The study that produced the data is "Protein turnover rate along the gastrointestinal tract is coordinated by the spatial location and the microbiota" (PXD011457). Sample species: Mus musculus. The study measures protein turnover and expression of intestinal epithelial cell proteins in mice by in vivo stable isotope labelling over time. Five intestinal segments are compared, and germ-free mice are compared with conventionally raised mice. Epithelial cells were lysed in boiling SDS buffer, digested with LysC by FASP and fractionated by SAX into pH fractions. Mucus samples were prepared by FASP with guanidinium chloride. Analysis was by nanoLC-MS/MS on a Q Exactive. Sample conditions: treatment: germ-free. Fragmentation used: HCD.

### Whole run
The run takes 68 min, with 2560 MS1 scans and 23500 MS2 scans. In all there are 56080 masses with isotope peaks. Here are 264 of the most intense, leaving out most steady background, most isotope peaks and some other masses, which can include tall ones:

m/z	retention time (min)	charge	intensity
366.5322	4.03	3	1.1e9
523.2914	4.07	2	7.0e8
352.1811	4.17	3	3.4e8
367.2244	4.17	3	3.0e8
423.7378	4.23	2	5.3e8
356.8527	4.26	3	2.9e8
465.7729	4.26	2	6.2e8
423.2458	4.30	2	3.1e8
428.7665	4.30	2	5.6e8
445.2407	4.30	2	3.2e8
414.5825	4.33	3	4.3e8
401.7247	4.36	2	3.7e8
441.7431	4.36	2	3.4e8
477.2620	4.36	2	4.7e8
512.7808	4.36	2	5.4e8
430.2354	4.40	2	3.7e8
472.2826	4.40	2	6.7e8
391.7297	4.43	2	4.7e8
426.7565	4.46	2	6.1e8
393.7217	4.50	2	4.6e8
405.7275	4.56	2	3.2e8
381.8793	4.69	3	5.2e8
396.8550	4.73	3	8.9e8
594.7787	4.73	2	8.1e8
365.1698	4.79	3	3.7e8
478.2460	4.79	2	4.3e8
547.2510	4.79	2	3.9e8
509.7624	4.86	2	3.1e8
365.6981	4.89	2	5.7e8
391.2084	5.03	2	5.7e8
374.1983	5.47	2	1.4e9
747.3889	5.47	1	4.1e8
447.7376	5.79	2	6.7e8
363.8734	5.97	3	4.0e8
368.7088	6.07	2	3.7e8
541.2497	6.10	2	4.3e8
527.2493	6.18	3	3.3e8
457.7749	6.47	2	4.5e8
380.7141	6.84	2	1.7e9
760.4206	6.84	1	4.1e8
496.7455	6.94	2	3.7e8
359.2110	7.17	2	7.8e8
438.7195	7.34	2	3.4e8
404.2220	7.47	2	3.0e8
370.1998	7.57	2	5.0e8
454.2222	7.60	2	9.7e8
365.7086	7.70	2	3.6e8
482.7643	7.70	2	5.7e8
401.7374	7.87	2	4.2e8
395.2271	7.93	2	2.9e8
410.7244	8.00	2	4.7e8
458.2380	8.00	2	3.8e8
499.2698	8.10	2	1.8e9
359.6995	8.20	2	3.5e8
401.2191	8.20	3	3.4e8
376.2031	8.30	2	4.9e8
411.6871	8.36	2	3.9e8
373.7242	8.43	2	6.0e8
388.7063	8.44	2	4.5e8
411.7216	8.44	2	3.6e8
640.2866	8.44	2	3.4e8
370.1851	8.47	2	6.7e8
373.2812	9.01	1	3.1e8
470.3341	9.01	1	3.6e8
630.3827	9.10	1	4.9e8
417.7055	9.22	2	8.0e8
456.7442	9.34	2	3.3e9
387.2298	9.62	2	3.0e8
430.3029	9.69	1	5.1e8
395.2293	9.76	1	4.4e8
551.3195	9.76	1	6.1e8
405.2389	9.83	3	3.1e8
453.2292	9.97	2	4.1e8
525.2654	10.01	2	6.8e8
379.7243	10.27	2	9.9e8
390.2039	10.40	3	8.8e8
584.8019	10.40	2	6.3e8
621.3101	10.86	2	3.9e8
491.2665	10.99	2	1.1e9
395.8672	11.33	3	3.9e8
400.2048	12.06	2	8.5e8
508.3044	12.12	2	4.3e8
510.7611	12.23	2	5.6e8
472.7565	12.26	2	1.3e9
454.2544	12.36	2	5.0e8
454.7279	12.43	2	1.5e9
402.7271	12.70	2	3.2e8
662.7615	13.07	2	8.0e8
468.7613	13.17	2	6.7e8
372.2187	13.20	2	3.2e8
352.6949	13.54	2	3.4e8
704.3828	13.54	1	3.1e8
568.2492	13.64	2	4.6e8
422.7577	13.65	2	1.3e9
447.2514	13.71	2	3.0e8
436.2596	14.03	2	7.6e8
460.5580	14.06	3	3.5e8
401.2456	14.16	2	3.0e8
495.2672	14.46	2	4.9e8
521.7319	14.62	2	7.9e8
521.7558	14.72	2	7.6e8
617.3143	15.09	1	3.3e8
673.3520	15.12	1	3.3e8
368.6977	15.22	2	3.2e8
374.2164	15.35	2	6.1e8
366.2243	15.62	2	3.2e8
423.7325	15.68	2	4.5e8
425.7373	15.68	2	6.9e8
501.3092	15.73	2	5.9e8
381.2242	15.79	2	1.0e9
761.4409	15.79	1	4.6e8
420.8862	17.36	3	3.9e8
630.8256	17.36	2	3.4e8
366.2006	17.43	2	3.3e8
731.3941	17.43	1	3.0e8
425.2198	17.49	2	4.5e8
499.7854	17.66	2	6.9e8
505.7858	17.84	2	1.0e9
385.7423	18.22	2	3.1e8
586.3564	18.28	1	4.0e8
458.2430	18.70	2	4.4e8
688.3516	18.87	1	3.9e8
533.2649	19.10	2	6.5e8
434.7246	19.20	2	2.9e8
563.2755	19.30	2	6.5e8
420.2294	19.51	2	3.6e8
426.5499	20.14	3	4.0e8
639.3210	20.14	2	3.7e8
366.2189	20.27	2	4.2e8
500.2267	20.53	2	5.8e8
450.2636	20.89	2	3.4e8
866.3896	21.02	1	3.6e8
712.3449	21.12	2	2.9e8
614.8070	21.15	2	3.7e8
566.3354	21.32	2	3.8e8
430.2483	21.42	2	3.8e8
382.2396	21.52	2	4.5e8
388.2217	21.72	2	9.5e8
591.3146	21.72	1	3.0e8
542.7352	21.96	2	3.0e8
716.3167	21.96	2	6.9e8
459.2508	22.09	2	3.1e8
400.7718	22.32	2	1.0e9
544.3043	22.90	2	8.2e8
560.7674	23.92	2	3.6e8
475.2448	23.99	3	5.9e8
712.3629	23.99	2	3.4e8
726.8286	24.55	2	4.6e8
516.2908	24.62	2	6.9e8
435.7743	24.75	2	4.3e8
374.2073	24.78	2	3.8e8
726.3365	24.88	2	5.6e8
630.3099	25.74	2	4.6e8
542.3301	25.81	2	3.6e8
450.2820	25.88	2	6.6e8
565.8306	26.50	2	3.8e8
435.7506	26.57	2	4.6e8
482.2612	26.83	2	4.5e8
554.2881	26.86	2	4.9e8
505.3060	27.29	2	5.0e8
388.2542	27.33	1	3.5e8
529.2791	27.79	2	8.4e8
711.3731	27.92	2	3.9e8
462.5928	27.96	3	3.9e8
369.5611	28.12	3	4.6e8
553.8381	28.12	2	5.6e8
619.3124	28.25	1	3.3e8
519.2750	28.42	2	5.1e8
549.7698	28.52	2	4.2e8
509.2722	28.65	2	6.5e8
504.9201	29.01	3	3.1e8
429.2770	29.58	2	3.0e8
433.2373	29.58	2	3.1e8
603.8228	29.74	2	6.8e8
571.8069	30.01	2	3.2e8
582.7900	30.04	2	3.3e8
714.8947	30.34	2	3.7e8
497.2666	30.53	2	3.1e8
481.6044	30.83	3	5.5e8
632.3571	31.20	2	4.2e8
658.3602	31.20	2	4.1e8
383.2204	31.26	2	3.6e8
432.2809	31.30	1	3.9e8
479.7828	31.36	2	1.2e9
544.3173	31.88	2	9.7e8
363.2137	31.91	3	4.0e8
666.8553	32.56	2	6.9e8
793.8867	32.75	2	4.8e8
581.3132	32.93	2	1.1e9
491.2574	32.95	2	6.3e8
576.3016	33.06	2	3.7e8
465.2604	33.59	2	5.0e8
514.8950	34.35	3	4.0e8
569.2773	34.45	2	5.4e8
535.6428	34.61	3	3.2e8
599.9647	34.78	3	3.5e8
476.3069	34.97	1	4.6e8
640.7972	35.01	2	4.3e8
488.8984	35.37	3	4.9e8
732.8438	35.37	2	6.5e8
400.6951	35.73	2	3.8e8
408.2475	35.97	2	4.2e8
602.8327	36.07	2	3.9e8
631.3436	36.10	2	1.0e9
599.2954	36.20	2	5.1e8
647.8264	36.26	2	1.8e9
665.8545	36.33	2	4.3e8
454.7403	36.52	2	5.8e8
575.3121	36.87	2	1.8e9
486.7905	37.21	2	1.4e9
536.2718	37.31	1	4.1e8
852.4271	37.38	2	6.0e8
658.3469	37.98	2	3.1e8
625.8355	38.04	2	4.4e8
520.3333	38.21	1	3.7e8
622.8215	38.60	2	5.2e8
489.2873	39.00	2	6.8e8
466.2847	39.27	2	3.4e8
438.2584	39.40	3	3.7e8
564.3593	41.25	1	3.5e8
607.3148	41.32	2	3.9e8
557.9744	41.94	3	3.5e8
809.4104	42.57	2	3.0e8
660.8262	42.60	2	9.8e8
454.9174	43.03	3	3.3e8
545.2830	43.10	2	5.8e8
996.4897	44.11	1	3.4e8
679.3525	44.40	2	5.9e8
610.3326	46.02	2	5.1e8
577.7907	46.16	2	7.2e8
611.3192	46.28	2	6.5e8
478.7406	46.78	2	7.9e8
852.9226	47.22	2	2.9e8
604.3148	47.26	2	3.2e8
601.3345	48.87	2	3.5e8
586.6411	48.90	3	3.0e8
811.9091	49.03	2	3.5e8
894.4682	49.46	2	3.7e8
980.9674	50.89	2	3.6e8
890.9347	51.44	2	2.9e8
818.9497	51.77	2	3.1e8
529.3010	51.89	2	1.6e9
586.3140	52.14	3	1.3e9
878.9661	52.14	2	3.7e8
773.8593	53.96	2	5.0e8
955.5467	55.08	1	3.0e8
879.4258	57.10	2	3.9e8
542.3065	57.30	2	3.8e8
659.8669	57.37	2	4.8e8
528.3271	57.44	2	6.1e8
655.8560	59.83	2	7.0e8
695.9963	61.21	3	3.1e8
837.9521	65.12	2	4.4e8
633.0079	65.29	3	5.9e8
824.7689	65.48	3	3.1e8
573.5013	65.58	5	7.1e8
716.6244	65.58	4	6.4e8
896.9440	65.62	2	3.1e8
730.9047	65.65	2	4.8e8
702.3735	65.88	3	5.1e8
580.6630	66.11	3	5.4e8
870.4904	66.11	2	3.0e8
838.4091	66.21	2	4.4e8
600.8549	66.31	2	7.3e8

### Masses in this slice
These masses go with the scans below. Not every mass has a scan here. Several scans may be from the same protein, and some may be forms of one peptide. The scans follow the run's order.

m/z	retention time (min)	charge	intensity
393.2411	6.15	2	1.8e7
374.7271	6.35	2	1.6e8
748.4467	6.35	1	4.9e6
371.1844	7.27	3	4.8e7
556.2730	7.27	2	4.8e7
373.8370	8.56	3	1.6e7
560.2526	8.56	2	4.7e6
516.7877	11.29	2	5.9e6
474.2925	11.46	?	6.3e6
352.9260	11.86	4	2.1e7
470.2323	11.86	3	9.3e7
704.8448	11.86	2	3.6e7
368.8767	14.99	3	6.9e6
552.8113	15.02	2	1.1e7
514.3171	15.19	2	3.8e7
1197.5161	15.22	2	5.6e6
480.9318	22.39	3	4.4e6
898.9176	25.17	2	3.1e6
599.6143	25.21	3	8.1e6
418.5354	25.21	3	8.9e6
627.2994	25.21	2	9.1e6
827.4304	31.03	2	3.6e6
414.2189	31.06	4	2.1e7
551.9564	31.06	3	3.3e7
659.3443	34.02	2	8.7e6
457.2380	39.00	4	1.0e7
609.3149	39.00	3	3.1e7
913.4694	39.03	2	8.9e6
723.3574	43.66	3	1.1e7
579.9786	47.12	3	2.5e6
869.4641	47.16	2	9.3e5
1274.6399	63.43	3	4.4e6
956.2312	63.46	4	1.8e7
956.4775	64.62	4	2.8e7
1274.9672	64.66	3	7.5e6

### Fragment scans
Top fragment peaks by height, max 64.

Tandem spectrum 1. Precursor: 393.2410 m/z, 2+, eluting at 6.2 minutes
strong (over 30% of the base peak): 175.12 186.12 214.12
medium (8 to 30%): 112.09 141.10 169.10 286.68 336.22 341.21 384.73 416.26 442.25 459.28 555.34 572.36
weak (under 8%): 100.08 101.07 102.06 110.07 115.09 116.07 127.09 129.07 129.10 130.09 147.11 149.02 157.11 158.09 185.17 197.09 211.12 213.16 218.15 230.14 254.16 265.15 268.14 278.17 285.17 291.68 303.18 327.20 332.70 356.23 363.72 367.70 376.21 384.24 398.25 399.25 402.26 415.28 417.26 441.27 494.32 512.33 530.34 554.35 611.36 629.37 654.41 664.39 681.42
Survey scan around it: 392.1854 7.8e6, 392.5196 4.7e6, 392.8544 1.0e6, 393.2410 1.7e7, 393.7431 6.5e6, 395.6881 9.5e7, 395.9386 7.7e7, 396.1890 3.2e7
Marked peaks: 175.12: y1 +R | 402.26: y3 +AR | 459.28: y4 +G | 230.14: y4^2 | 572.36: y5 +I | 286.68: y5^2 | 336.22: y6^2 +V | 214.12: b2 +NV | 327.20: b3 +I | 611.36: b6 +GAR | 157.11: y1-H2O | 158.09: y1-NH3 | 441.27: y4-H2O | 442.25: y4-NH3 | 555.34: y5-NH3 | 278.17: y5-NH3^2 | 654.41: y6-NH3 | 197.09: b2-NH3 | 186.12: a2 | 384.24: parent-H2O^2 | 384.73: parent-NH3^2 | 101.07: internal GA-CO | 129.07: internal GA | 185.17: internal VI-CO | 213.16: internal VI | 285.17: internal GAR | 398.25: internal IGAR | 112.09: imm. R-NH3
Peptide matches:
1. NVIGARR, confident, 99%
Protein: 14-3-3 protein epsilon (Ywhae, P62259)

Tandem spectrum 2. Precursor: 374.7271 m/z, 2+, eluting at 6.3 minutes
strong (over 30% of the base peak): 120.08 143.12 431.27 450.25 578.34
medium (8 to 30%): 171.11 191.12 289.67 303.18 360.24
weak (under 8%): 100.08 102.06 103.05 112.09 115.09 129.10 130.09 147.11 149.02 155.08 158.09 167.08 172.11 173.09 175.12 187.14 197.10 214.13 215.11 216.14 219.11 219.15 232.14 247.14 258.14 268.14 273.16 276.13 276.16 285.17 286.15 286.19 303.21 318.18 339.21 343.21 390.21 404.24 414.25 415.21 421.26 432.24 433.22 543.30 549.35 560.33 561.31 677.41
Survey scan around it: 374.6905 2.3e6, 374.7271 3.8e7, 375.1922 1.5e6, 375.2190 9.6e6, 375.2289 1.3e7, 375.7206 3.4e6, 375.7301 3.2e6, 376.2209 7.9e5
Marked peaks: 147.11: y1 +K | 303.21: y2 +R | 360.24: y3 +G | 431.27: y4 +A | 216.14: y4^2 | 578.34: y5 +F | 289.67: y5^2 | 677.41: y6 +V | 339.21: y6^2 | 171.11: b2 +AV | 318.18: b3 +F | 129.10: y1-H2O | 130.09: y1-NH3 | 286.19: y2-NH3 | 343.21: y3-NH3 | 414.25: y4-NH3 | 561.31: y5-NH3 | 143.12: a2 | 191.12: internal FA-CO | 214.13: internal GR | 219.11: internal FA | 219.15: internal VF-CO | 247.14: internal VF | 276.13: internal FAG | 285.17: internal AGR | 432.24: internal FAGR | 112.09: imm. R-NH3 | 120.08: imm. F
Peptide matches:
1. AVFAGRK, confident, 99%
Protein: Beta-enolase (Eno3, P21550)

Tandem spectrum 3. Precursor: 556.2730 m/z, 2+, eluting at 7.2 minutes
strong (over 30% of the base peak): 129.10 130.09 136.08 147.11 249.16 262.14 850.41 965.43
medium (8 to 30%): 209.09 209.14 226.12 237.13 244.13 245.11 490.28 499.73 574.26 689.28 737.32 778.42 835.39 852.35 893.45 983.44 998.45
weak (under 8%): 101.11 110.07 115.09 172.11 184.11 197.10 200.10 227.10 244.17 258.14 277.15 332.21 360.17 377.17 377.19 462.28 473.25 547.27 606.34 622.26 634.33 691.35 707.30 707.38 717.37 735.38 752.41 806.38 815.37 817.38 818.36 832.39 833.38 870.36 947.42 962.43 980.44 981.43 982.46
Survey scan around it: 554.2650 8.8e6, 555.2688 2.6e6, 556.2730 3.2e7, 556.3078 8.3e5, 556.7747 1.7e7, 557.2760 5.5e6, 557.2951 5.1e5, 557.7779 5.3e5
Marked peaks: 147.11: y1 +K | 262.14: y2 +D | 377.17: y3 +D | 622.26: y6 +GST | 835.39: y8 +GR | 998.45: y9 +Y | 499.73: y9^2 | 277.15: b2 +LY | 490.28: b4 +GR | 634.33: b6 +GS | 735.38: b7 +T | 850.41: b8 +D | 965.43: b9 +D | 129.10: y1-H2O | 130.09: y1-NH3 | 244.13: y2-H2O | 245.11: y2-NH3 | 817.38: y8-H2O | 818.36: y8-NH3 | 980.44: y9-H2O | 981.43: y9-NH3 | 473.25: b4-NH3 | 717.37: b7-H2O | 832.39: b8-H2O | 833.38: b8-NH3 | 947.42: b9-H2O | 249.16: a2 | 462.28: a4 | 606.34: a6 | 707.38: a7 | 547.27: parent-H2O^2 | 377.19: internal YGR | 101.11: imm. K | 136.08: imm. Y
Peptide matches:
1. LYGRGSTDDK, confident, 99%
Protein: Cytosolic non-specific dipeptidase (Cndp2, Q9D1A2)

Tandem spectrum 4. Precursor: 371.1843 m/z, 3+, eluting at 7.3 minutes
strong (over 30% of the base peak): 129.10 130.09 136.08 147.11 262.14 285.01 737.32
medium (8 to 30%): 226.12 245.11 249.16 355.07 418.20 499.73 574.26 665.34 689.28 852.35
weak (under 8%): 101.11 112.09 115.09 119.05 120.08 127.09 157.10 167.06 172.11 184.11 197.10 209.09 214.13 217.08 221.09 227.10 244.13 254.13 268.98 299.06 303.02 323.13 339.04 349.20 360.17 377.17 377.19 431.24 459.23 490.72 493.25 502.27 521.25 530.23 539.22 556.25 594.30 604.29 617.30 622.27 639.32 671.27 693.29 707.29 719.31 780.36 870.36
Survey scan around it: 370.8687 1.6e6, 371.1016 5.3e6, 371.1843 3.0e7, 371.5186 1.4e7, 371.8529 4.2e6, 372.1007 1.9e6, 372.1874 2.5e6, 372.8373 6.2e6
The same neutral mass as scan 3, in a different charge state and at about the same time. Shared peaks include scan 3's y1, y2, y3, y6 and y9^2.
Marked peaks: 147.11: y1 +K | 262.14: y2 +D | 377.17: y3 +D | 622.27: y6 +GST | 418.20: y8^2 +GR | 499.73: y9^2 +Y | 129.10: y1-H2O | 130.09: y1-NH3 | 244.13: y2-H2O | 245.11: y2-NH3 | 490.72: y9-H2O^2 | 617.30: b6-NH3 | 249.16: a2 | 214.13: internal GR | 217.08: internal TD | 221.09: internal YG | 377.19: internal YGR | 101.11: imm. K | 112.09: imm. R-NH3 | 136.08: imm. Y
Peptide matches:
1. LYGRGSTDDK, confident, 99%
Protein: Cytosolic non-specific dipeptidase (Cndp2, Q9D1A2)

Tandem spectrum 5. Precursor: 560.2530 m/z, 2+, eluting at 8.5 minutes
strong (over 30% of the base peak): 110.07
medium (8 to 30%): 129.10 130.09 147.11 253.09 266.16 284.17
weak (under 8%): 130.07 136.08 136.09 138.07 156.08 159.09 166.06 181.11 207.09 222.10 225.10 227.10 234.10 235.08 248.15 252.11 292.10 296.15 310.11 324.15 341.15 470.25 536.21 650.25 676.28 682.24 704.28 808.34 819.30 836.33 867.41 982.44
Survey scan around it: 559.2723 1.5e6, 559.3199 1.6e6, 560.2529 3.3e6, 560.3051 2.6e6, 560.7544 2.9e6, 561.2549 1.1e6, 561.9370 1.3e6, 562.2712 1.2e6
Marked peaks: 147.11: y1 +K | 284.17: y2 +H | 470.25: y3 +W | 867.41: y7 | 982.44: y8 +N(deam) | 253.09: b2 +HN(deam) | 310.11: b3 +G | 536.21: b5 +PE | 650.25: b6 +N | 836.33: b7 +W | 129.10: y1-H2O | 130.09: y1-NH3 | 266.16: y2-H2O | 235.08: b2-H2O | 292.10: b3-H2O | 819.30: b7-NH3 | 225.10: a2 | 808.34: a7 | 227.10: internal PE | 296.15: internal WH-CO | 324.15: internal WH | 341.15: internal PEN | 110.07: imm. H | 159.09: imm. W
Peptide matches:
1. HN(deam)GPENWHK, confident, 99%
Protein: Carbonic anhydrase 2 (Ca2, P00920)

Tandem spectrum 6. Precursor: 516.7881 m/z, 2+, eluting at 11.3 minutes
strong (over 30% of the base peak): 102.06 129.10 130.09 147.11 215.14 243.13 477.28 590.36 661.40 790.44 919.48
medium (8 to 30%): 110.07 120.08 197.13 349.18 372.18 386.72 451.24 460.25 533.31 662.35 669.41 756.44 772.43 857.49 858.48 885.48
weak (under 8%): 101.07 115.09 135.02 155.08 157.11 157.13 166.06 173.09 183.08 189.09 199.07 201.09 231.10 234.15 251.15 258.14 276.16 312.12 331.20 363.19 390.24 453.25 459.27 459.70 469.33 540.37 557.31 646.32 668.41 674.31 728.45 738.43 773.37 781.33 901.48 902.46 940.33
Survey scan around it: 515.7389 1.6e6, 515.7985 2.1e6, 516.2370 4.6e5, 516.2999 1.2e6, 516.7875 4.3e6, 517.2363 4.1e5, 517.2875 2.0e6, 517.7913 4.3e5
Marked peaks: 147.11: y1 +K | 234.15: y2 +S | 390.24: y3 +R | 477.28: y4 +S | 590.36: y5 +L | 661.40: y6 +A | 331.20: y6^2 | 790.44: y7 +E | 919.48: y8 +E | 460.25: y8^2 | 243.13: b2 +LE | 372.18: b3 +E | 129.10: y1-H2O | 130.09: y1-NH3 | 459.27: y4-H2O | 772.43: y7-H2O | 386.72: y7-H2O^2 | 901.48: y8-H2O | 902.46: y8-NH3 | 451.24: y8-H2O^2 | 215.14: a2 | 173.09: internal EA-CO | 183.08: internal EA-H2O | 201.09: internal EA | 102.06: imm. E
Peptide matches:
1. LEEALSRSK, confident, 99%
Protein: Leucine zipper protein 1 (Luzp1, Q8R4U7)

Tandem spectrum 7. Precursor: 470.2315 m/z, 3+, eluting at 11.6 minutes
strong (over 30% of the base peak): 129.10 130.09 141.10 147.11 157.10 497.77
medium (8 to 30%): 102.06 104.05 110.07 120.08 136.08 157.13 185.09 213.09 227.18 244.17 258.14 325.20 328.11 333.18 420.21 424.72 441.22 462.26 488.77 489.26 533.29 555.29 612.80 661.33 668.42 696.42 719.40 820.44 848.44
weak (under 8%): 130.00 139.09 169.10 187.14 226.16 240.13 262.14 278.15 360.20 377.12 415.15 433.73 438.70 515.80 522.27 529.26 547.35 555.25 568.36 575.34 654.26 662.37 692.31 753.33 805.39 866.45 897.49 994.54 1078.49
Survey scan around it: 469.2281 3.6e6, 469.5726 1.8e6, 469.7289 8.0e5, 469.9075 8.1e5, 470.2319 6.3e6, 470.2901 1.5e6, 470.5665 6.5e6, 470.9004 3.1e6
Marked peaks: 147.11: y1 +K | 333.18: y3 +GE | 420.21: y4 +S | 533.29: y5 +I | 897.49: y8 +ARH | 994.54: y9 +P | 497.77: y9^2 | 555.29: y10^2 +D | 612.80: y11^2 +D | 661.33: y12^2 +P | 441.22: y12^3 | 185.09: b2 +SP | 415.15: b4 +DD | 438.70: b8^2 | 129.10: y1-H2O | 130.09: y1-NH3 | 258.14: y2-H2O | 488.77: y9-H2O^2 | 489.26: y9-NH3^2 | 157.10: a2 | 141.10: internal PA-CO | 169.10: internal PA | 213.09: internal PD | 325.20: internal PAR | 328.11: internal PDD | 462.26: internal PARH | 575.34: internal PARHI | 662.37: internal PARHIS | 102.06: imm. E | 110.07: imm. H
Peptide matches:
1. SPDDPARHISGEK, confident, 99%
Protein: Beta-enolase (Eno3, P21550)

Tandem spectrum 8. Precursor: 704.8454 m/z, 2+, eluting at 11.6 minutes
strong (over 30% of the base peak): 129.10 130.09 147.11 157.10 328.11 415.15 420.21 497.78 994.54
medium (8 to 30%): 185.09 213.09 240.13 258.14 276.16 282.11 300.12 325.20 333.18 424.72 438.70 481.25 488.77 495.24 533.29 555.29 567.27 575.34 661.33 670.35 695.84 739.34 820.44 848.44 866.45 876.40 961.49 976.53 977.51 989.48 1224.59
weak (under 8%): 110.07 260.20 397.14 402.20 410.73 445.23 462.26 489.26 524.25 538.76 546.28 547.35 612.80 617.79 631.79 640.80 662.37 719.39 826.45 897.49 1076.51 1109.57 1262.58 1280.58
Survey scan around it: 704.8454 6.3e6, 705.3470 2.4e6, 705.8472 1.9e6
Same neutral mass as scan 7, in a different charge state and at about the same time. Recurring here: scan 7's y4, y5, y8, y9, y9^2, y10^2, y11^2 and y12^2.
Marked peaks: 147.11: y1 +K | 276.16: y2 +E | 333.18: y3 +G | 420.21: y4 +S | 533.29: y5 +I | 670.35: y6 +H | 826.45: y7 +R | 897.49: y8 +A | 994.54: y9 +P | 497.78: y9^2 | 1109.57: y10 +D | 555.29: y10^2 | 1224.59: y11 +D | 612.80: y11^2 | 661.33: y12^2 +P | 185.09: b2 +SP | 300.12: b3 +D | 415.15: b4 +D | 739.34: b7 +PAR | 876.40: b8 +H | 438.70: b8^2 | 989.48: b9 +I | 495.24: b9^2 | 1076.51: b10 +S | 538.76: b10^2 | 567.27: b11^2 +G | 1262.58: b12 +E | 631.79: b12^2 | 129.10: y1-H2O | 130.09: y1-NH3 | 258.14: y2-H2O | 402.20: y4-H2O | 976.53: y9-H2O | 977.51: y9-NH3 | 488.77: y9-H2O^2 | 489.26: y9-NH3^2 | 546.28: y10-H2O^2 | 282.11: b3-H2O | 397.14: b4-H2O | 157.10: a2 | 961.49: a9 | 695.84: parent-H2O^2 | 213.09: internal PD | 325.20: internal PAR | 328.11: internal PDD | 462.26: internal PARH | 575.34: internal PARHI | 662.37: internal PARHIS | 110.07: imm. H
Peptide matches:
1. SPDDPARHISGEK, confident, 99%
Protein: Beta-enolase (Eno3, P21550)

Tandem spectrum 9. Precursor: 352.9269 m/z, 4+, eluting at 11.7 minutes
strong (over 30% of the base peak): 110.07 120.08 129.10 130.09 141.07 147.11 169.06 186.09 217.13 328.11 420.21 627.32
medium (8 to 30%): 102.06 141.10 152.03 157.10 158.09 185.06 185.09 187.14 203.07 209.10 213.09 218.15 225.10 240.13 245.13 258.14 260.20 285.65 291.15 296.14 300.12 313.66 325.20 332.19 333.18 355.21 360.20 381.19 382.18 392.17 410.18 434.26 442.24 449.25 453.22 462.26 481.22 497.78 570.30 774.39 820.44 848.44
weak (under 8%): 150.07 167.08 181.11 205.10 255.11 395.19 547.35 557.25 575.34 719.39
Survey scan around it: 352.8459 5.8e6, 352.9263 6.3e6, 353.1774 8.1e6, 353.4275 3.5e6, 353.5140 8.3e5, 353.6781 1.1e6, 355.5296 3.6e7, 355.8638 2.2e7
The same neutral mass as scan 8, in a different charge state and at about the same time. The peaks in common include scan 8's b2, b3, y1, y3, y4 and y9^2.
Marked peaks: 147.11: y1 +K | 333.18: y3 +GE | 420.21: y4 +S | 449.25: y8^2 | 497.78: y9^2 +P | 332.19: y9^3 | 185.09: b2 +SP | 300.12: b3 +D | 129.10: y1-H2O | 130.09: y1-NH3 | 258.14: y2-H2O | 167.08: b2-H2O | 157.10: a2 | 325.20: internal PAR | 328.11: internal PDD | 462.26: internal PARH | 575.34: internal PARHI | 102.06: imm. E | 110.07: imm. H
Peptide matches:
1. SPDDPARHISGEK, confident, 99%
Protein: Beta-enolase (Eno3, P21550)

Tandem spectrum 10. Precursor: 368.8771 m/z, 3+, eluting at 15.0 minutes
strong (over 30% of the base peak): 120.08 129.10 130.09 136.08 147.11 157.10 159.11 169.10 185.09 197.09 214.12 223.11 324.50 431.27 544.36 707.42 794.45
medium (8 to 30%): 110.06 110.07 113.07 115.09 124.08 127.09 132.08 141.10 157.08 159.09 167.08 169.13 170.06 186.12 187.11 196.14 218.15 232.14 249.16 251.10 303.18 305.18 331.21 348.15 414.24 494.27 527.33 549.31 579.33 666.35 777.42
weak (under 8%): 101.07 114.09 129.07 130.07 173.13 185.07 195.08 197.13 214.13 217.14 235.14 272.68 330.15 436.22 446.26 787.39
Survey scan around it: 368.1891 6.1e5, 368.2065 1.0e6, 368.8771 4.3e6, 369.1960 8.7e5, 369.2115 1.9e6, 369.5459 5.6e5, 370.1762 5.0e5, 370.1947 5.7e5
Marked peaks: 147.11: y1 +K | 218.15: y2 +A | 431.27: y4 +GR | 544.36: y5 +I | 272.68: y5^2 | 707.42: y6 +Y | 794.45: y7 +S | 446.26: y8^2 +P | 214.12: b2 +VN | 129.10: y1-H2O | 130.09: y1-NH3 | 414.24: y4-NH3 | 527.33: y5-NH3 | 777.42: y7-NH3 | 494.27: y9-H2O^2 | 197.09: b2-NH3 | 186.12: a2 | 157.10: internal PS-CO | 167.08: internal PS-H2O | 185.09: internal PS | 214.13: internal GR | 223.11: internal SY-CO | 251.10: internal SY | 330.15: internal PSY-H2O | 348.15: internal PSY | 136.08: imm. Y
Peptide matches:
1. VNPSYIGRAK, confident, 99%
Protein: Polymeric immunoglobulin receptor (Pigr, O70570)

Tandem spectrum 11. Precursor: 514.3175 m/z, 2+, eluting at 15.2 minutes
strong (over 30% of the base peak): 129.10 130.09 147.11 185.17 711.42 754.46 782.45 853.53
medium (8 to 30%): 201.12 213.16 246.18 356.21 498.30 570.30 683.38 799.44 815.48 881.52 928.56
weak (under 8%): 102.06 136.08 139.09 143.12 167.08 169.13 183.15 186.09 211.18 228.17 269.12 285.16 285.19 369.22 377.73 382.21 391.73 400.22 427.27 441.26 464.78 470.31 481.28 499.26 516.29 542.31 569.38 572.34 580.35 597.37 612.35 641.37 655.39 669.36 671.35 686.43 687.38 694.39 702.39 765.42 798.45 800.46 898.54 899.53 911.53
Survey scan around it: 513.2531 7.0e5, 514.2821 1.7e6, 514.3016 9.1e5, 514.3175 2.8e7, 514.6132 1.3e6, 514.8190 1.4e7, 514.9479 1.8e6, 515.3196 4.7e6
Marked peaks: 147.11: y1 +K | 246.18: y2 +V | 686.43: y6 | 815.48: y7 +E | 928.56: y8 +L | 464.78: y8^2 | 213.16: b2 +VL | 498.30: b4 +ER | 597.37: b5 +V | 711.42: b6 +N | 356.21: b6^2 | 782.45: b7 +A | 391.73: b7^2 | 881.52: b8 +V | 129.10: y1-H2O | 130.09: y1-NH3 | 228.17: y2-H2O | 798.45: y7-NH3 | 911.53: y8-NH3 | 481.28: b4-NH3 | 580.35: b5-NH3 | 694.39: b6-NH3 | 765.42: b7-NH3 | 185.17: a2 | 470.31: a4 | 569.38: a5 | 754.46: a7 | 853.53: a8 | 186.09: internal NA | 285.16: internal VNA | 441.26: internal RVNA | 499.26: internal ERVN | 102.06: imm. E
Peptide matches:
1. VLERVNAVK, confident, 99%
Protein: Proteasome activator complex subunit 2 (Psme2, P97372)

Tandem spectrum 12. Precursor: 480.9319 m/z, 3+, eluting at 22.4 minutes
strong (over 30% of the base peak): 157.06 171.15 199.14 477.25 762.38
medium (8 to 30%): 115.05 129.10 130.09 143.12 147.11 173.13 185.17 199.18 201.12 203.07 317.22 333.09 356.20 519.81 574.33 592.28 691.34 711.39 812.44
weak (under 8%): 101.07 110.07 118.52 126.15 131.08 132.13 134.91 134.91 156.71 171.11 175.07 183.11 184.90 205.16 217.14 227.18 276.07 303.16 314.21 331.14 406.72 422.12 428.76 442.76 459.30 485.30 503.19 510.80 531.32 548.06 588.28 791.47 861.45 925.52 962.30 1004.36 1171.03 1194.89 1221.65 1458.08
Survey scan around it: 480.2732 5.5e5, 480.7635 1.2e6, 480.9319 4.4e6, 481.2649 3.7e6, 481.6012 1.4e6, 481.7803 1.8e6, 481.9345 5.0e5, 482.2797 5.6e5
Marked peaks: 147.11: y1 +K | 459.30: y4 +GRV | 574.33: y5 +D | 711.39: y6 +H | 356.20: y6^2 | 812.44: y7 +T | 406.72: y7^2 | 925.52: y8 +L | 519.81: y9^2 +L | 203.07: b2 +SD | 129.10: y1-H2O | 130.09: y1-NH3 | 510.80: y9-H2O^2 | 175.07: a2 | 314.21: internal SIL | 110.07: imm. H
Peptide matches:
1. SDSILLTHDGRVK, confident, 99%
Protein: Serine/threonine-protein kinase PAK 4 (Pak4, Q8BTW9)
Likely also present: VVAVDC(cam)GIK, 2+, precursor 480.76. Ions: 199.14: b2 | 317.22: y3 | 477.25: y4 | 592.28: y5 | 691.34: y6 | 762.38: y7 | 861.45: y8

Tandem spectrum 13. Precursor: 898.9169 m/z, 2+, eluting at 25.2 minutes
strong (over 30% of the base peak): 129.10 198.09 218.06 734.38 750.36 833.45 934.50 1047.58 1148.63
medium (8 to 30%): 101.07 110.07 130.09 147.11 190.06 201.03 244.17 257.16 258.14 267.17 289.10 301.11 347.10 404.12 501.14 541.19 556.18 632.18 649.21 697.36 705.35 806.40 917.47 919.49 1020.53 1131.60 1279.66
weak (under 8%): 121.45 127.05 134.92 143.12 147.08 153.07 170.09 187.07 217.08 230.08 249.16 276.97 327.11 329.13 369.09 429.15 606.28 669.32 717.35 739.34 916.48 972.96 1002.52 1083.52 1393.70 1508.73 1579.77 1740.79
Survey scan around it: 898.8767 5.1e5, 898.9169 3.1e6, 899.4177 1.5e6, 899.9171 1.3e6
Marked peaks: 147.11: y1 +K | 734.38: y6 | 833.45: y7 +V | 934.50: y8 +T | 1047.58: y9 +L | 1148.63: y10 +T | 1279.66: y11 +M | 697.36: y12^2 +N | 1508.73: y13 +D | 1579.77: y14 +A | 218.06: b2 +GC(cam) | 289.10: b3 +A | 404.12: b4 +D | 649.21: b6 +NM | 129.10: y1-H2O | 130.09: y1-NH3 | 257.16: y2-H2O | 258.14: y2-NH3 | 717.35: y6-NH3 | 916.48: y8-H2O | 917.47: y8-NH3 | 1131.60: y10-NH3 | 501.14: b5-NH3 | 632.18: b6-NH3 | 190.06: a2 | 187.07: internal AD | 217.08: internal SE | 230.08: internal DN | 301.11: internal ADN | 347.10: internal C(cam)AD | 101.07: imm. Q
Peptide matches:
1. GC(cam)ADNMTLTVSRSEQK, confident, 99%
Protein: PDZ and LIM domain protein 1 (Pdlim1, O70400)

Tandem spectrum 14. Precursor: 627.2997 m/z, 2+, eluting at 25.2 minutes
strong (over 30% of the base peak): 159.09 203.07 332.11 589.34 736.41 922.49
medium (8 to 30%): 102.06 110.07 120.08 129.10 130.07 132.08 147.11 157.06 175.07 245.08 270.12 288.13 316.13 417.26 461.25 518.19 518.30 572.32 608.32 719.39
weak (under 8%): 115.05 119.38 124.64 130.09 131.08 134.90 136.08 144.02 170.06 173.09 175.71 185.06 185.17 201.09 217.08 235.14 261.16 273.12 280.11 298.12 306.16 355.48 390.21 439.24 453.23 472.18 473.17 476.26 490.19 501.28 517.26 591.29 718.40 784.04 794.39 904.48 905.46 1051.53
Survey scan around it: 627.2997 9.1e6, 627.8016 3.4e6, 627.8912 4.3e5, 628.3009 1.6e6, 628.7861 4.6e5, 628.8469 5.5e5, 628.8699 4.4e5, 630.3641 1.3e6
Marked peaks: 147.11: y1 +K | 261.16: y2 +N | 417.26: y3 +R | 518.30: y4 +T | 589.34: y5 +A | 736.41: y6 +F | 922.49: y7 +W | 1051.53: y8 +E | 203.07: b2 +SD | 332.11: b3 +E | 518.19: b4 +W | 129.10: y1-H2O | 130.09: y1-NH3 | 501.28: y4-NH3 | 572.32: y5-NH3 | 718.40: y6-H2O | 719.39: y6-NH3 | 904.48: y7-H2O | 905.46: y7-NH3 | 453.23: y7-NH3^2 | 517.26: y8-H2O^2 | 185.06: b2-H2O | 175.07: a2 | 490.19: a4 | 173.09: internal AT | 217.08: internal DE-CO | 245.08: internal DE | 288.13: internal EW-CO | 298.12: internal EW-H2O | 316.13: internal EW | 476.26: internal FATR | 102.06: imm. E | 120.08: imm. F | 159.09: imm. W
Peptide matches:
1. SDEWFATRNK, confident, 99%
Protein: Glyoxalase domain-containing protein 4 (Glod4, Q9CPV4)

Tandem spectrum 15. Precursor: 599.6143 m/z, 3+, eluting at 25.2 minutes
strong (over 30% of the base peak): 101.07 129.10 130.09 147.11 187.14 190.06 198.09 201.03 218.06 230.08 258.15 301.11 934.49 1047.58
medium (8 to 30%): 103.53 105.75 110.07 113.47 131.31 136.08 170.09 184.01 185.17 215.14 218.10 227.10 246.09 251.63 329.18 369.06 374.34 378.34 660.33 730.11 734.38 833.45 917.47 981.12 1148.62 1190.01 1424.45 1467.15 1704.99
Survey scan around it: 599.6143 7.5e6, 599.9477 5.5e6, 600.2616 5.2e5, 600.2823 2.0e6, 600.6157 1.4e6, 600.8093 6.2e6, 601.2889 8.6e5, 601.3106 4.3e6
The same neutral mass as scan 13, in a different charge state and at about the same time. Shared peaks include that scan's b2, y1, y6, y7, y8, y9 and y10.
Marked peaks: 147.11: y1 +K | 734.38: y6 | 833.45: y7 +V | 934.49: y8 +T | 1047.58: y9 +L | 1148.62: y10 +T | 218.06: b2 +GC(cam) | 129.10: y1-H2O | 130.09: y1-NH3 | 258.15: y2-NH3 | 917.47: y8-NH3 | 190.06: a2 | 187.14: internal TL-CO | 215.14: internal TL | 218.10: internal NM-CO | 230.08: internal DN | 246.09: internal NM | 301.11: internal ADN | 101.07: imm. Q
Peptide matches:
1. GC(cam)ADNMTLTVSRSEQK, probable, 90%
Protein: PDZ and LIM domain protein 1 (Pdlim1, O70400)

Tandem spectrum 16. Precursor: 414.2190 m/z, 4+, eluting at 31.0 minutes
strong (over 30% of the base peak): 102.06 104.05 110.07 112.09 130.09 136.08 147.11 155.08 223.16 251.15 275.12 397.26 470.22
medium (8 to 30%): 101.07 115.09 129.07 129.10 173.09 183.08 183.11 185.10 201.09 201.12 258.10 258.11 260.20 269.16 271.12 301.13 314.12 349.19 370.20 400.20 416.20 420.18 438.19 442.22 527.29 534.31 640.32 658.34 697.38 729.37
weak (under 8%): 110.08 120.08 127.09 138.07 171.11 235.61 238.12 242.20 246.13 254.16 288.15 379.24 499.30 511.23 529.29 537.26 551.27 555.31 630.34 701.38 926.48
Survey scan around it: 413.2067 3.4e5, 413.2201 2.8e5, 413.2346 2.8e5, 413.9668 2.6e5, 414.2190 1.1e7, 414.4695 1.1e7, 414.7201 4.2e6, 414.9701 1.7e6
Marked peaks: 147.11: y1 +K | 260.20: y2 +L | 397.26: y3 +H | 534.31: y4 +H | 697.38: y5 +Y | 349.19: y5^2 | 201.09: b2 +EA | 658.34: b6 | 729.37: b7 +A | 129.10: y1-H2O | 130.09: y1-NH3 | 379.24: y3-H2O | 183.08: b2-H2O | 314.12: b3-H2O | 470.22: b4-H2O | 235.61: b4-H2O^2 | 640.32: b6-H2O | 102.06: a1 | 173.09: a2 | 630.34: a6 | 701.38: a7 | 101.07: internal GA-CO | 129.07: internal GA | 171.11: internal IG | 223.16: internal HL-CO | 251.15: internal HL | 258.11: internal GAE | 275.12: internal HH | 288.15: internal MR | 301.13: internal YH | 400.20: internal VYH | 438.19: internal YHH | 537.26: internal VYHH | 551.27: internal YHHL | 104.05: imm. M | 110.07: imm. H | 112.09: imm. R-NH3 | 136.08: imm. Y
Peptide matches:
1. EAMRIGAEVYHHLK, confident, 99%
Protein: Beta-enolase (Eno3, P21550)

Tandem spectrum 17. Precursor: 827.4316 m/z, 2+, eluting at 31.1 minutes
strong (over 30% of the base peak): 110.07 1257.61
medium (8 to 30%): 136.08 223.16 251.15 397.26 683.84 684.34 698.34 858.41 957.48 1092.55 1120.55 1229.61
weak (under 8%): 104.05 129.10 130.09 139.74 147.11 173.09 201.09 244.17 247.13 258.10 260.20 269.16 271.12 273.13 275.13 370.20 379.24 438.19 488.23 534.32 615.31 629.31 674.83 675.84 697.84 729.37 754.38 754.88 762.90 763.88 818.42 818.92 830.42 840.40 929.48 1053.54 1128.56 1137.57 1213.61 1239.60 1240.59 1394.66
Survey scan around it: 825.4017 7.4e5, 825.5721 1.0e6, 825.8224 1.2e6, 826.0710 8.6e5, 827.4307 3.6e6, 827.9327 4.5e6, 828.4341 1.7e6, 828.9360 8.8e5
Same neutral mass as scan 16, at another charge and at about the same time. Recurring here: that scan's b2, b7, y1, y2, y3 and y4.
Marked peaks: 147.11: y1 +K | 260.20: y2 +L | 397.26: y3 +H | 534.32: y4 +H | 1053.54: y9 | 762.90: y13^2 | 201.09: b2 +EA | 488.23: b4 +MR | 729.37: b7 +IGA | 858.41: b8 +E | 957.48: b9 +V | 1120.55: b10 +Y | 1257.61: b11 +H | 629.31: b11^2 | 1394.66: b12 +H | 697.84: b12^2 | 754.38: b13^2 +L | 129.10: y1-H2O | 130.09: y1-NH3 | 379.24: y3-H2O | 840.40: b8-H2O | 1239.60: b11-H2O | 1240.59: b11-NH3 | 173.09: a2 | 830.42: a8 | 929.48: a9 | 1092.55: a10 | 1229.61: a11 | 818.42: parent-H2O^2 | 818.92: parent-NH3^2 | 223.16: internal HL-CO | 247.13: internal HH-CO | 251.15: internal HL | 275.13: internal HH | 438.19: internal YHH | 104.05: imm. M | 110.07: imm. H | 136.08: imm. Y | 698.34: b12^2+i | 754.88: b13^2+i
Peptide matches:
1. EAMRIGAEVYHHLK, confident, 99%
Protein: Beta-enolase (Eno3, P21550)

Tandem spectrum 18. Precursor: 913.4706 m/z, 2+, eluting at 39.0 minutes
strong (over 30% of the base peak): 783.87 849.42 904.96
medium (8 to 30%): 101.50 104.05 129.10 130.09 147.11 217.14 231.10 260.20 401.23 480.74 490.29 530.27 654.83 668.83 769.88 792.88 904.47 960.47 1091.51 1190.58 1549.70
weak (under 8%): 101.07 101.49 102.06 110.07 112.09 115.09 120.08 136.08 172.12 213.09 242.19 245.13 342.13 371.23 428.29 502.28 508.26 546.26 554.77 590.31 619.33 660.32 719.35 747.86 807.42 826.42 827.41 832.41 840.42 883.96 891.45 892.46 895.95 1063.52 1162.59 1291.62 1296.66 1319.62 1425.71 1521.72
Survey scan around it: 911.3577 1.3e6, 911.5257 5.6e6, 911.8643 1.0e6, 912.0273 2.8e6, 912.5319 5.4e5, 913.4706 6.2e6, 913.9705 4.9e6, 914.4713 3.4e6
Marked peaks: 147.11: y1 +K | 260.20: y2 +L | 490.29: y4 +TE | 619.33: y5 +E | 1296.66: y10 | 1425.71: y11 +E | 245.13: b2 +MI | 401.23: b3 +R | 530.27: b4 +E | 554.77: b8^2 | 668.83: b10^2 +VE | 719.35: b11^2 +T | 783.87: b12^2 +E | 840.42: b13^2 +L | 129.10: y1-H2O | 130.09: y1-NH3 | 242.19: y2-H2O | 371.23: y3-H2O | 832.41: b6-NH3 | 960.47: b7-NH3 | 480.74: b7-NH3^2 | 1091.51: b8-NH3 | 546.26: b8-NH3^2 | 1190.58: b9-NH3 | 1319.62: b10-NH3 | 660.32: b10-NH3^2 | 1549.70: b12-NH3 | 217.14: a2 | 502.28: a4 | 904.47: parent-H2O^2 | 904.96: parent-NH3^2 | 213.09: internal ET-H2O | 231.10: internal ET | 101.07: imm. Q | 102.06: imm. E | 104.05: imm. M | 112.09: imm. R-NH3 | 136.08: imm. Y
Peptide matches:
1. MIREYRQMVETELK, confident, 99%
Protein: 14-3-3 protein epsilon (Ywhae, P62259)

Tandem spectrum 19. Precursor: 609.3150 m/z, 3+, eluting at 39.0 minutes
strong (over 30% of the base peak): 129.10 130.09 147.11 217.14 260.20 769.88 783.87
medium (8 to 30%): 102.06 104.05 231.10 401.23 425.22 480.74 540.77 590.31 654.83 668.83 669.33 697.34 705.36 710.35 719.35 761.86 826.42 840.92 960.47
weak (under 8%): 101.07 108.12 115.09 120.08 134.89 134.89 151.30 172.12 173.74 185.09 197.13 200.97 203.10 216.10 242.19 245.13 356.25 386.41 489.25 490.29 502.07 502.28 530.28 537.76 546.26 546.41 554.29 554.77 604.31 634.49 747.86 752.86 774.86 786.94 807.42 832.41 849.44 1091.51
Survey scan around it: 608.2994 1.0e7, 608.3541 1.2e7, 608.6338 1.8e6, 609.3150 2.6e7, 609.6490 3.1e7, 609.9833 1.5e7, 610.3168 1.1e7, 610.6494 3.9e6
The same neutral mass as scan 18, in a different charge state and at about the same time. Shared peaks include scan 18's b4, b8^2, b10^2, b11^2, b12^2, y1, y2 and y4.
Marked peaks: 147.11: y1 +K | 260.20: y2 +L | 490.29: y4 +TE | 245.13: b2 +MI | 401.23: b3 +R | 530.28: b4 +E | 849.44: b6 +YR | 425.22: b6^2 | 489.25: b7^2 +Q | 554.77: b8^2 +M | 604.31: b9^2 +V | 668.83: b10^2 +E | 719.35: b11^2 +T | 783.87: b12^2 +E | 129.10: y1-H2O | 130.09: y1-NH3 | 242.19: y2-H2O | 832.41: b6-NH3 | 960.47: b7-NH3 | 480.74: b7-NH3^2 | 1091.51: b8-NH3 | 546.26: b8-NH3^2 | 710.35: b11-H2O^2 | 774.86: b12-H2O^2 | 217.14: a2 | 502.28: a4 | 203.10: internal ET-CO | 231.10: internal ET | 101.07: imm. Q | 102.06: imm. E | 104.05: imm. M | 669.33: b10^2+i
Peptide matches:
1. MIREYRQMVETELK, confident, 99%
Protein: 14-3-3 protein epsilon (Ywhae, P62259)

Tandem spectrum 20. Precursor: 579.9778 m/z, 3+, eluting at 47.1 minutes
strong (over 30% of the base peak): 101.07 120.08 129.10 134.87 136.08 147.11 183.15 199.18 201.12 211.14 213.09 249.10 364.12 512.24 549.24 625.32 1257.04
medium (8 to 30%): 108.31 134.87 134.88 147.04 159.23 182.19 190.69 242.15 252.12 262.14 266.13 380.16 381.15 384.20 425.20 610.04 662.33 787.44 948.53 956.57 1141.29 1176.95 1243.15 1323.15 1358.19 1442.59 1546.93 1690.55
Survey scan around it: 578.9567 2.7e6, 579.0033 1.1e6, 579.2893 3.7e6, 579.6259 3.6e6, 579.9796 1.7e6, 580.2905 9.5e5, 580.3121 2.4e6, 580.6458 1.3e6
Marked peaks: 147.11: y1 +K | 262.14: y2 +D | 425.20: y3 +Y | 512.24: y4 +S | 625.32: y5 +I | 948.53: y8 +PLL | 266.13: b2 +QH | 381.15: b3 +D | 549.24: b5 +PA | 662.33: b6 +L | 129.10: y1-H2O | 249.10: b2-NH3 | 364.12: b3-NH3 | 101.07: a1 | 136.08: imm. Y
Peptide matches:
1. QHDPALQPLLISYDK, confident, 99%
Protein: Carbonic anhydrase 2 (Ca2, P00920)

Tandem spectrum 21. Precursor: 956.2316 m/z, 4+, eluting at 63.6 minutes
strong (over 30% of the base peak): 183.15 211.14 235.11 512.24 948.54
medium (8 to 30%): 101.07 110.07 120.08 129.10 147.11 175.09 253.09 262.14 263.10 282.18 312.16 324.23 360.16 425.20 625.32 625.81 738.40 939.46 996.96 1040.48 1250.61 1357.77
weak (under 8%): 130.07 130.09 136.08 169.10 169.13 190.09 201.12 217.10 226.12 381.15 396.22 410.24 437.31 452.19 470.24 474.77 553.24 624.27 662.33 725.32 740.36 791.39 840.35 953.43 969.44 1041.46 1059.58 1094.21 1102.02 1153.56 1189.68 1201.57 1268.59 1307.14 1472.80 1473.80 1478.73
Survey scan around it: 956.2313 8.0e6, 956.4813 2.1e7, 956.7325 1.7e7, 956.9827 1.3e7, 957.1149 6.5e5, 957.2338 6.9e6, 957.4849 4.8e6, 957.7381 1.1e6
Compared with scan 20, this peptide measures about 2083.99 Da heavier. Shared peaks include that scan's y1, y2, y3, y4, y5 and y8.
Marked peaks: 147.11: y1 +K | 262.14: y2 +D | 425.20: y3 +Y | 512.24: y4 +S | 625.32: y5 +I | 738.40: y6 +L | 948.54: y8 +PL | 474.77: y8^2 | 1189.68: y10 +LQ | 1357.77: y12 +PA | 1472.80: y13 +D | 263.10: b2 +DF | 360.16: b3 +P | 1201.57: b11 | 129.10: y1-H2O | 130.09: y1-NH3 | 1059.58: y9-NH3 | 969.44: b9-NH3 | 235.11: a2 | 169.10: internal PA | 183.15: internal PI-CO | 201.12: internal IS | 211.14: internal PI | 226.12: internal QP | 253.09: internal HD | 282.18: internal PIA | 312.16: internal PVD | 324.23: internal PLL | 381.15: internal QHD | 396.22: internal PIAN | 410.24: internal PALQ | 437.31: internal PLLI | 452.19: internal AQHD | 101.07: imm. Q | 110.07: imm. H | 120.08: imm. F | 136.08: imm. Y | 1473.80: y13+i
Peptide matches:
1. DFPIANGDRQSPVDIDTATAQHDPALQPLLISYDK, probable, 90%
Protein: Carbonic anhydrase 2 (Ca2, P00920)

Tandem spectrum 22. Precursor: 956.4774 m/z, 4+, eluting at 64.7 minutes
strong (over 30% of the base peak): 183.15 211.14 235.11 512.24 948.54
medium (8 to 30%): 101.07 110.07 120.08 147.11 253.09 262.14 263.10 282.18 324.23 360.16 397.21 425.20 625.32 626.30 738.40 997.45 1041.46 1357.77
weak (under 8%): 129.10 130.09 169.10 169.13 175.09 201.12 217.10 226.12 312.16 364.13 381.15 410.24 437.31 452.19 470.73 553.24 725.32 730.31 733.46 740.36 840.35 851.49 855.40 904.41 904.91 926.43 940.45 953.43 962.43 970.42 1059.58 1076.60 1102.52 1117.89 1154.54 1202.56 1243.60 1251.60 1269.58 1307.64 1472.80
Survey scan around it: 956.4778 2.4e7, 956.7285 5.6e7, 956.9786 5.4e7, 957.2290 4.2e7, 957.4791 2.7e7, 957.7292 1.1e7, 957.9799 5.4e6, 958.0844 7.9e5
Against scan 21, this peptide measures about 0.98 Da heavier. Shared peaks include scan 21's y2, y3, y4, y5, y6, y8, y12 and y13.
Marked peaks: 147.11: y1 +K | 262.14: y2 +D | 425.20: y3 +Y | 512.24: y4 +S | 625.32: y5 +I | 738.40: y6 +L | 851.49: y7 +L | 948.54: y8 +P | 1076.60: y9 +Q | 1357.77: y12 +PAL | 1472.80: y13 +D | 263.10: b2 +DF | 360.16: b3 +P | 129.10: y1-H2O | 130.09: y1-NH3 | 1059.58: y9-NH3 | 970.42: b9-NH3 | 235.11: a2 | 169.10: internal PA | 183.15: internal PI-CO | 201.12: internal IS | 211.14: internal PI | 226.12: internal QP | 253.09: internal HD | 282.18: internal PIA | 312.16: internal PVD | 324.23: internal PLL | 381.15: internal QHD | 397.21: internal PIAN(deam) | 410.24: internal PALQ | 437.31: internal PLLI | 452.19: internal AQHD | 101.07: imm. Q | 110.07: imm. H | 120.08: imm. F
Peptide matches:
1. DFPIAN(deam)GDRQSPVDIDTATAQHDPALQPLLISYDK, probable, 85%
Protein: Carbonic anhydrase 2 (Ca2, P00920)

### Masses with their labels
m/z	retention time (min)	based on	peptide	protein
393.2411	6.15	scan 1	NVIGARR	Ywhae
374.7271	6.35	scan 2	AVFAGRK	Eno3
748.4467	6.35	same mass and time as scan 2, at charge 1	AVFAGRK	Eno3
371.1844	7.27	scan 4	LYGRGSTDDK	Cndp2
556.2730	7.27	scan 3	LYGRGSTDDK	Cndp2
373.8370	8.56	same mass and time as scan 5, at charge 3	HN(deam)GPENWHK	Ca2
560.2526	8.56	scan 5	HN(deam)GPENWHK	Ca2
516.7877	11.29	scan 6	LEEALSRSK	Luzp1
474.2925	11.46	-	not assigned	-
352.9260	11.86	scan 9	SPDDPARHISGEK	Eno3
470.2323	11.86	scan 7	SPDDPARHISGEK	Eno3
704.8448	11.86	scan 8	SPDDPARHISGEK	Eno3
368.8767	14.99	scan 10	VNPSYIGRAK	Pigr
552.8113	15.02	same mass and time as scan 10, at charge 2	VNPSYIGRAK	Pigr
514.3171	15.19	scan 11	VLERVNAVK	Psme2
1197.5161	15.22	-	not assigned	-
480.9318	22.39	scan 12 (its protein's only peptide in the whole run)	SDSILLTHDGRVK	Pak4 (rests on one peptide)
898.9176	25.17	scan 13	GC(cam)ADNMTLTVSRSEQK	Pdlim1
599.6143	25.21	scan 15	GC(cam)ADNMTLTVSRSEQK	Pdlim1
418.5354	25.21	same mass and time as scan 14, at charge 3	SDEWFATRNK	Glod4
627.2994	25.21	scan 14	SDEWFATRNK	Glod4
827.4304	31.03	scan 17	EAMRIGAEVYHHLK	Eno3
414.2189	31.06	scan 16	EAMRIGAEVYHHLK	Eno3
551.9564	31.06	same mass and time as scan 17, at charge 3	EAMRIGAEVYHHLK	Eno3
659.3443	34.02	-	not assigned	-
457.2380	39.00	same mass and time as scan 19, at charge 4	MIREYRQMVETELK	Ywhae
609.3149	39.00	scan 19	MIREYRQMVETELK	Ywhae
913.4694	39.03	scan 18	MIREYRQMVETELK	Ywhae
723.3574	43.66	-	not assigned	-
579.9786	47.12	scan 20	QHDPALQPLLISYDK	Ca2
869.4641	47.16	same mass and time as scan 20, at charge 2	QHDPALQPLLISYDK	Ca2
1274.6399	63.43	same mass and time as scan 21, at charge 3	DFPIANGDRQSPVDIDTATAQHDPALQPLLISYDK	Ca2
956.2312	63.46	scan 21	DFPIANGDRQSPVDIDTATAQHDPALQPLLISYDK	Ca2
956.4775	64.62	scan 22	DFPIAN(deam)GDRQSPVDIDTATAQHDPALQPLLISYDK	Ca2
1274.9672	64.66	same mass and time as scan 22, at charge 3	DFPIAN(deam)GDRQSPVDIDTATAQHDPALQPLLISYDK	Ca2

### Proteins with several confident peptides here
- Scans 1, 18 and 19: 2 peptides of 14-3-3 protein epsilon (Ywhae, P62259). These scans cover residues 51-57 and 81-94 of its 255 residues.
- Scans 2, 7, 8, 9, 16 and 17: 3 peptides of Beta-enolase (Eno3, P21550). These scans cover residues 180-193, 263-275 and 421-427 of its 434 residues.
- Scans 5, 20, 21 and 22: 3 peptides of Carbonic anhydrase 2 (Ca2, P00920). These scans cover residues 10-53 of its 260 residues.